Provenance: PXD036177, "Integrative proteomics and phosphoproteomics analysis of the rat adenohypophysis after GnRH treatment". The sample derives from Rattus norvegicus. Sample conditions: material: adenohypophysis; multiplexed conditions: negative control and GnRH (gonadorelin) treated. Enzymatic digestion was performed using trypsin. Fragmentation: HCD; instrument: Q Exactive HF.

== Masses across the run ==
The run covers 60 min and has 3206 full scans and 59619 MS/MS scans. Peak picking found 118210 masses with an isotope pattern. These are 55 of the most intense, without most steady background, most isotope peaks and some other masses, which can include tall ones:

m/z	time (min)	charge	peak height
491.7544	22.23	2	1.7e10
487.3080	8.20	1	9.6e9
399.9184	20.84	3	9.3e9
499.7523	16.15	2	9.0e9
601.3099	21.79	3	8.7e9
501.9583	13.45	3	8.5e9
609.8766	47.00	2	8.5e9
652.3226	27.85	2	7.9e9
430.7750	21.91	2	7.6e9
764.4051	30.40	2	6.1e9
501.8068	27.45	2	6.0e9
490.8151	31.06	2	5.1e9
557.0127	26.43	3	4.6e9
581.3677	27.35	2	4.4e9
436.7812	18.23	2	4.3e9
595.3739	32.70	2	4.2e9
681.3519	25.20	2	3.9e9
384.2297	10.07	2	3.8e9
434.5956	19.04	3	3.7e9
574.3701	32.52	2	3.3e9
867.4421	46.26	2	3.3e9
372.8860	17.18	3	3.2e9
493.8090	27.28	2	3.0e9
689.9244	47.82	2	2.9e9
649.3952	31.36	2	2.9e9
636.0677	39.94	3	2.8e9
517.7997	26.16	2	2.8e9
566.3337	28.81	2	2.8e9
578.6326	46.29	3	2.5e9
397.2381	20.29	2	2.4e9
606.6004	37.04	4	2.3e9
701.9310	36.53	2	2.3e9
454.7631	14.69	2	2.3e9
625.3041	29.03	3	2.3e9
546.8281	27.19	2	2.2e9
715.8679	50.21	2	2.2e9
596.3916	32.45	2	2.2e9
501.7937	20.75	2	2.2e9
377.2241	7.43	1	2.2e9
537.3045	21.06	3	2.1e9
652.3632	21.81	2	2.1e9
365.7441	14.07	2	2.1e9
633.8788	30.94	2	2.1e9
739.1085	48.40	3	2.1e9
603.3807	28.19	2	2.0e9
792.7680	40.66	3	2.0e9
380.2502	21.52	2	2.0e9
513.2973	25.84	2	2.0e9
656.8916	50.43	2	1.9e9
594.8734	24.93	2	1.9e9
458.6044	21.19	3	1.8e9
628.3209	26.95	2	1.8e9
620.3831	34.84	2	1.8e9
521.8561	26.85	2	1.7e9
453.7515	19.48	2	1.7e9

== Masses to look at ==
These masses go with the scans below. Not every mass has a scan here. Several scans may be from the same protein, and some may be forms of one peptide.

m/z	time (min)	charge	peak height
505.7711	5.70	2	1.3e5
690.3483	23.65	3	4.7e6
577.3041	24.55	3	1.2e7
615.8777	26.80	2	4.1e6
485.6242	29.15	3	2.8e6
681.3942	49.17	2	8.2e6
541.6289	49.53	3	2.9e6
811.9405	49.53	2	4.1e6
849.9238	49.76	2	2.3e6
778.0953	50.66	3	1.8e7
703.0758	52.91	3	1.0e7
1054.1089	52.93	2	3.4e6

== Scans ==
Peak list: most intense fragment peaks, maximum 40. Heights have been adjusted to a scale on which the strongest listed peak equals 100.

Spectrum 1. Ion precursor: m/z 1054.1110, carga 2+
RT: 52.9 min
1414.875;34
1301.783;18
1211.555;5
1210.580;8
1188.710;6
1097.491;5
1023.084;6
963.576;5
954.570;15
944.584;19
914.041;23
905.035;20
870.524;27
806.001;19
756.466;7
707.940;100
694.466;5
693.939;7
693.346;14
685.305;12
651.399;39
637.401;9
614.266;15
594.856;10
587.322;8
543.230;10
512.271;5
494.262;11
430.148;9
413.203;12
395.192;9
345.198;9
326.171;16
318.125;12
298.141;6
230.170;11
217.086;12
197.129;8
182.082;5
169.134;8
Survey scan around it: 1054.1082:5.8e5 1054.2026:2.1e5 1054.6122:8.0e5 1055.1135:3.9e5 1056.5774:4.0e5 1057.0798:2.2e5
Fragment annotation: 182.082 = y1, 693.346 = y6, 345.198 = b1, 587.322 = b3, 944.584 = b4, 1188.710 = b6, 1301.783 = b7, 651.399 = b7++, 1414.875 = b8, 707.940 = b8++, 756.466 = b9++, 806.001 = b10++, 870.524 = b11++, 914.041 = b12++, 963.576 = b13++, 905.035 = b12-H2O++, 954.570 = b13-H2O++, 169.134 = int(PV-CO), 197.129 = int(PV), 326.171 = int(PVE), 413.203 = int(PVES), 512.271 = int(PVESV), 230.170 = whole tag
Best candidate: (+229.16)-DLEK(+229.16)PFLLPVESVY
Estimated probability: 99%
Close rivals: none found
Protein: Elongation factor Tu, mitochondrial (Tufm, P85834)

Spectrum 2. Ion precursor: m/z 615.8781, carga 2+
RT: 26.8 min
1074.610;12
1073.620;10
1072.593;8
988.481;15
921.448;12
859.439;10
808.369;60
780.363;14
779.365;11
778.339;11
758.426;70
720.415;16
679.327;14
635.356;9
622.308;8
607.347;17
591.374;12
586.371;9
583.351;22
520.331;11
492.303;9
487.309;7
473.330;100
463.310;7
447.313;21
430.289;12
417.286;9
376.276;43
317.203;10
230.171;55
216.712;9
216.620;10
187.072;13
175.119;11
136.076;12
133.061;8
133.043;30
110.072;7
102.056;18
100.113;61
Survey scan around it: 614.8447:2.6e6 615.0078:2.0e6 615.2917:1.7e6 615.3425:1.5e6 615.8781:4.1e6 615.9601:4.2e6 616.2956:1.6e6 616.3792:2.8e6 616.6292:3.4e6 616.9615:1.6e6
Fragment annotation: 376.276 = y1, 473.330 = y2, 317.203 = b1, 430.289 = b2, 487.309 = b3, 758.426 = b6, 230.171 = whole tag
Best candidate: (+229.16)-SLGVGDPK(+229.16)
Estimated probability: 99%
Close rivals: none found
Protein: Exocyst complex component 3-like 2 (Exoc3l2, A0ABK0LK26)

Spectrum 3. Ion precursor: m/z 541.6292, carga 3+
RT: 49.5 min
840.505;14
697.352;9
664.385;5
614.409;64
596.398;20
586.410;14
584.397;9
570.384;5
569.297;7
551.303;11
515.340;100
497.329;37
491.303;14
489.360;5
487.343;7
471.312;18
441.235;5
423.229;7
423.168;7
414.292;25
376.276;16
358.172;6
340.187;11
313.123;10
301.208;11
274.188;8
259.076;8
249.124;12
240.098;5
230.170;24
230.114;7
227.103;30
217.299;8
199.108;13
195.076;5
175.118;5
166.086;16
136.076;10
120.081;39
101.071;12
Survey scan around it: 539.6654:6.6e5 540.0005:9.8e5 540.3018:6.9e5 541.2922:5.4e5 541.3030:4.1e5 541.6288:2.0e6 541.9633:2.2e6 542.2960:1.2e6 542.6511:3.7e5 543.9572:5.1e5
Fragment annotation: 166.086 = y1, 313.123 = y2, 301.208 = b1, 414.292 = b2, 515.340 = b3, 614.409 = b4, 840.505 = b6, 249.124 = y2-CH4SO, 423.168 = y3-H2O, 497.329 = b3-H2O, 596.398 = b4-H2O, 487.343 = a3, 586.410 = a4, 199.108 = int(PE-CO), 227.103 = int(PE), 230.114 = int(TQ), 340.187 = int(PEL), 358.172 = int(TQQ), 441.235 = int(PELT), 569.297 = int(PELTQ), 697.352 = int(PELTQQ), 101.071 = Q immonium, 120.081 = F immonium, 230.170 = whole tag
Best candidate: (+229.16)-ALTVPELTQQM(+15.99)F
Estimated probability: 99%
Close rivals: none found
Protein: Tubulin beta-4B chain (Tubb4b, Q6P9T8) (or a close relative)

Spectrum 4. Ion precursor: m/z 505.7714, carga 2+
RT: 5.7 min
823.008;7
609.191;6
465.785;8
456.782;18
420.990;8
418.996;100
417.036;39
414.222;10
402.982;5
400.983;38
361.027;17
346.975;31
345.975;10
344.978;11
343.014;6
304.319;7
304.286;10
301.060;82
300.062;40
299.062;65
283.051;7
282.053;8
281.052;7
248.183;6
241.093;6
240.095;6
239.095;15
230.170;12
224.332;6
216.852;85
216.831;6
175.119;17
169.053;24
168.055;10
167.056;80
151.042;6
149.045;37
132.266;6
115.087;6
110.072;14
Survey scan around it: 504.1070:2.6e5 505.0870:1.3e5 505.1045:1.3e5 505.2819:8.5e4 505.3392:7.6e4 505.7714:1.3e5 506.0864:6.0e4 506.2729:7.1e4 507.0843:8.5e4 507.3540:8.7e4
Fragment annotation: none made
Best candidate: unidentified

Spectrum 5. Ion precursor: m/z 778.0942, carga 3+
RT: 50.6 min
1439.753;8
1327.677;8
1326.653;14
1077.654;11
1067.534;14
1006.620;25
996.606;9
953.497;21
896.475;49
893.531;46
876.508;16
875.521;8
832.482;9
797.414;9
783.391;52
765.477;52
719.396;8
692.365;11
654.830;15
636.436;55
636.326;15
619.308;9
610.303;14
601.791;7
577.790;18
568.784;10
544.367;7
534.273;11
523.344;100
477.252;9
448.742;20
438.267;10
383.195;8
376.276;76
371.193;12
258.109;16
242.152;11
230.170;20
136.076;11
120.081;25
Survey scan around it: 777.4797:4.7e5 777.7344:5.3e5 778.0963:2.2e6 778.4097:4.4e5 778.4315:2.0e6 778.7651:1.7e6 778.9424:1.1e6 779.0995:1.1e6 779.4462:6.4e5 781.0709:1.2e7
Fragment annotation: 376.276 = y1, 523.344 = y2, 636.436 = y3, 765.477 = y4, 893.531 = y5, 1006.620 = y6, 1077.654 = y7, 636.326 = b4, 783.391 = b5, 896.475 = b6, 953.497 = b7, 1067.534 = b8, 1326.653 = b11, 1439.753 = b12, 875.521 = y5-H2O, 876.508 = y5-NH3, 438.267 = y5-H2O++, 719.396 = b5-CH4SO, 832.482 = b6-CH4SO, 242.152 = int(IQ), 258.109 = int(QE), 371.193 = int(IQE), 120.081 = F immonium, 230.170 = whole tag
Best candidate: (+229.16)-M(+15.99)SATFIGNSTAIQELFK(+229.16)
Estimated probability: 35%
Close rivals: (+229.16)-M(+15.99)ASTFIGNSTAIQELFK(+229.16), probability 30%; (+229.16)-MSSTFIGNSTAIQELFK(+229.16), probability 20%; anything else, probability 15%

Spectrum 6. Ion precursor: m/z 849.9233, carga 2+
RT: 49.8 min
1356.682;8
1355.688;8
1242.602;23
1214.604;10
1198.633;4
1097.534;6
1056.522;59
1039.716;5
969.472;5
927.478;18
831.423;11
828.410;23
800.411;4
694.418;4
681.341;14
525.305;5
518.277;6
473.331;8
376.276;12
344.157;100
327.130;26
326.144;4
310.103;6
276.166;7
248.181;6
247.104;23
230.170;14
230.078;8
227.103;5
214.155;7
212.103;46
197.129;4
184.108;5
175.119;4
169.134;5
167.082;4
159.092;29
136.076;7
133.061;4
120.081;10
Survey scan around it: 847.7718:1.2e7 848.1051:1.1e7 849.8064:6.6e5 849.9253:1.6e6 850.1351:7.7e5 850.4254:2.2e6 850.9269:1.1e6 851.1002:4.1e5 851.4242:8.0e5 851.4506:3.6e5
Fragment annotation: 133.061 = y1, 247.104 = y2, 344.157 = y3, 518.277 = b3, 681.341 = b4, 828.410 = b5, 927.478 = b6, 1056.522 = b7, 1242.602 = b8, 1355.688 = b9, 230.078 = y2-NH3, 326.144 = y3-H2O, 327.130 = y3-NH3, 800.411 = a5, 1214.604 = a8, 184.108 = int(PN-CO), 212.103 = int(PN), 120.081 = F immonium, 136.076 = Y immonium, 159.092 = W immonium, 230.170 = whole tag, 1356.682 = b9 isotope
Best candidate: (+229.16)-NSSYFVEWIPNN
Estimated probability: 99%
Close rivals: none found
Protein: Tubulin beta-4B chain (Tubb4b, Q6P9T8) (or a close relative)

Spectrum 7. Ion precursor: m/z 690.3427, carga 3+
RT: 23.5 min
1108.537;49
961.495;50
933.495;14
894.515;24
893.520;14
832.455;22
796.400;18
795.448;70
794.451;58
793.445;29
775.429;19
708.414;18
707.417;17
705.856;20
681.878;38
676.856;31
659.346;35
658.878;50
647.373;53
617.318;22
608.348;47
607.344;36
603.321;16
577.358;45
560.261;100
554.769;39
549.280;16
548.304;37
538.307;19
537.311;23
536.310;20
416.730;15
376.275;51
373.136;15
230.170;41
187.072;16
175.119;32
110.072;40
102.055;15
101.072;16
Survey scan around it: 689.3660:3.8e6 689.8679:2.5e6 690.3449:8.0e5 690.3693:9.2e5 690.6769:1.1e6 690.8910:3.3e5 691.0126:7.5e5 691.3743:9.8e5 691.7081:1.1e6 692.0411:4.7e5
Fragment annotation: 175.119 = y1, 560.261 = y4, 796.400 = y6, 1108.537 = y10, 554.769 = y10++, 548.304 = b4, 647.373 = b5, 775.429 = b6, 832.455 = b7, 961.495 = b8, 705.856 = b13++, 933.495 = a8, 549.280 = int(PSGAHV), 101.072 = Q immonium, 102.055 = E immonium, 110.072 = H immonium, 230.170 = whole tag
Best candidate: (+229.16)-GGFGVQGEPSGAHVPC(+57.02)QR
Estimated probability: 99%
Close rivals: none found
Protein: KH and NYN domain containing (Khnyn, A0ABK0LZS8)

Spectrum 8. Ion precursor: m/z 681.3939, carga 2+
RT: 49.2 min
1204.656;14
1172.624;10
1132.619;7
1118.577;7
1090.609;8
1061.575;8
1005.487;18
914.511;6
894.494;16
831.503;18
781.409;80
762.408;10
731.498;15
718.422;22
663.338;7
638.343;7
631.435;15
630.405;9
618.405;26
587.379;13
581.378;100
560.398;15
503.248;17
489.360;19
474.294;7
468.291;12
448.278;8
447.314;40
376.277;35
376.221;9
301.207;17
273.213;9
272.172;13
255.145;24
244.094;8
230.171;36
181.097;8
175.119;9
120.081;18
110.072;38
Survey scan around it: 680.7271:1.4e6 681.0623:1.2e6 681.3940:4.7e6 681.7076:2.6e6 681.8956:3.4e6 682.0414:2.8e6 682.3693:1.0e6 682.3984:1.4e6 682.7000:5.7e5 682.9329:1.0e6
Fragment annotation: 175.119 = y1, 272.172 = y2, 468.291 = y4, 581.378 = y5, 914.511 = y8, 1061.575 = y9, 301.207 = b1, 448.278 = b2, 781.409 = b5, 894.494 = b6, 1090.609 = b8, 255.145 = y2-NH3, 273.213 = a1, 120.081 = F immonium, 230.171 = whole tag
Best candidate: (+229.16)-AFFADIPVPR
Estimated probability: 99%
Close rivals: none found
Protein: Exocyst complex component 3-like 2 (Exoc3l2, A0ABK0LK26)

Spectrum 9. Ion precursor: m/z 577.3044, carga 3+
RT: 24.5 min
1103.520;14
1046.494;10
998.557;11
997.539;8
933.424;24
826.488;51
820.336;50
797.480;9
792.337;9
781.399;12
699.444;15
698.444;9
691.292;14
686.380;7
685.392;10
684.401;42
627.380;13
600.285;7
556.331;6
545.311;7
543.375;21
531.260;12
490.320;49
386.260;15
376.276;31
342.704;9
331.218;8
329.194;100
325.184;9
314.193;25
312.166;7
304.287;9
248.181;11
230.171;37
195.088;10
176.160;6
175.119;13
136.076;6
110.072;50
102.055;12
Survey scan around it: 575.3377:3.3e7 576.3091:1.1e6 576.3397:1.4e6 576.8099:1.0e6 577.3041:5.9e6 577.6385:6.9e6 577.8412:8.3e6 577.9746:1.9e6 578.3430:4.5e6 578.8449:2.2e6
Fragment annotation: 376.276 = y1, 490.320 = y2, 627.380 = y3, 314.193 = y3++, 684.401 = y4, 342.704 = y4++, 797.480 = y5, 531.260 = b3, 691.292 = b4, 820.336 = b5, 933.424 = b6, 1046.494 = b7, 1103.520 = b8, 792.337 = a5, 195.088 = int(GH), 102.055 = E immonium, 110.072 = H immonium, 230.171 = whole tag
Best candidate: (+229.16)-GDEC(+57.02)ELLGHNK(+229.16)
Estimated probability: 99%
Close rivals: none found
Protein: Elongation factor Tu, mitochondrial (Tufm, P85834)

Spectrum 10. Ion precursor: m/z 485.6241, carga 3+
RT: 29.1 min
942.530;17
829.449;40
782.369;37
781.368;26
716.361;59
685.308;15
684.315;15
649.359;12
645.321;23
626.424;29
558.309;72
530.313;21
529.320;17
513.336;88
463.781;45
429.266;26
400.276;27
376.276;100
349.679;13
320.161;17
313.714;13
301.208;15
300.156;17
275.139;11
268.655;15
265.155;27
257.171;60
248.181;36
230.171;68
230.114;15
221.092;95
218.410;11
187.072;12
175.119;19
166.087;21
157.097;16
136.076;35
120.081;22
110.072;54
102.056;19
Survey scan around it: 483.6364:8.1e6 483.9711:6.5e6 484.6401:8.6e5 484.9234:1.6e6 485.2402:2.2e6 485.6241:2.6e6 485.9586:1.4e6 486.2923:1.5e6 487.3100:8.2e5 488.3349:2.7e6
Fragment annotation: 376.276 = y1, 513.336 = y2, 257.171 = y2++, 626.424 = y3, 313.714 = y3++, 645.321 = b4, 716.361 = b5, 829.449 = b6, 942.530 = b7, 110.072 = H immonium, 230.171 = whole tag
Best candidate: (+229.16)-GPC(+57.02)TALLHK(+229.16)
Estimated probability: 99%
Close rivals: none found
Protein: Coiled-coil glutamate-rich protein 2 (Ccer2, M0R3Q4)

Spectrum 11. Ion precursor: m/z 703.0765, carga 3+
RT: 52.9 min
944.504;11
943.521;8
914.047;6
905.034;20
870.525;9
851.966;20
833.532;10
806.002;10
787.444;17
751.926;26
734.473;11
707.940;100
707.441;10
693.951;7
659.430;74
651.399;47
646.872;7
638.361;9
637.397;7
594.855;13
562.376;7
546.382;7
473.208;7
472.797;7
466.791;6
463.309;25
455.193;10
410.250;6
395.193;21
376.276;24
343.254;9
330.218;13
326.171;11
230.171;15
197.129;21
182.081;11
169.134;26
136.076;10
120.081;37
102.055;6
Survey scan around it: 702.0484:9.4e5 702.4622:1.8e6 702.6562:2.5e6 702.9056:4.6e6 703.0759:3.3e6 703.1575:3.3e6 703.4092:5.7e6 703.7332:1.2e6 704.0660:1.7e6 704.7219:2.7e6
The same neutral mass as scan 1, at another charge and at about the same time. Recurring here: scan 1's b7++, b8++, b10++, b11++, b12++ and y1.
Fragment annotation: 182.081 = y1, 472.797 = b4++, 594.855 = b6++, 651.399 = b7++, 707.940 = b8++, 806.002 = b10++, 870.525 = b11++, 914.047 = b12++, 905.034 = b12-H2O++, 326.171 = int(PVE), 102.055 = E immonium, 120.081 = F immonium, 136.076 = Y immonium, 230.171 = whole tag
Best candidate: (+229.16)-DLEK(+229.16)PFLLPVESVY
Estimated probability: 98%
Close rivals: none found
Protein: Elongation factor Tu, mitochondrial (Tufm, P85834)

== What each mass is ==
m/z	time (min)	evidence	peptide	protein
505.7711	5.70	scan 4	unassigned	-
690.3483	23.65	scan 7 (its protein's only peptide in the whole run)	(+229.16)-GGFGVQGEPSGAHVPC(+57.02)QR	Khnyn (rests on one peptide)
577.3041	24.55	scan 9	(+229.16)-GDEC(+57.02)ELLGHNK(+229.16)	Tufm
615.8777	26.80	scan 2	(+229.16)-SLGVGDPK(+229.16)	Exoc3l2
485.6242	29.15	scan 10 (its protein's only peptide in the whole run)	(+229.16)-GPC(+57.02)TALLHK(+229.16)	Ccer2 (rests on one peptide)
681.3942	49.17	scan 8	(+229.16)-AFFADIPVPR	Exoc3l2
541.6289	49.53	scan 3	(+229.16)-ALTVPELTQQM(+15.99)F	Tubb4b (or a close relative)
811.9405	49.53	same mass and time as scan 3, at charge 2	(+229.16)-ALTVPELTQQM(+15.99)F	Tubb4b (or a close relative)
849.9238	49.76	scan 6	(+229.16)-NSSYFVEWIPNN	Tubb4b (or a close relative)
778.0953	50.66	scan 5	(+229.16)-M(+15.99)SATFIGNSTAIQELFK(+229.16) (only a guess)	-
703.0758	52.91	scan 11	(+229.16)-DLEK(+229.16)PFLLPVESVY	Tufm
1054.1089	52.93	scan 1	(+229.16)-DLEK(+229.16)PFLLPVESVY	Tufm

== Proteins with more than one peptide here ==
- Scans 1, 9 and 11: 2 peptides of Elongation factor Tu, mitochondrial (Tufm, P85834). These scans cover residues 253-266 and 287-297 of its 452 residues.
- Scans 2 and 8: 2 peptides of Exocyst complex component 3-like 2 (Exoc3l2, A0ABK0LK26). These scans cover residues 32-39 and 762-771 of its 814 residues.
- Scans 3 and 6: 2 peptides of Tubulin beta-4B chain (Tubb4b, Q6P9T8). These scans cover residues 283-294 and 337-348 of its 445 residues. Each could also come from a close relative.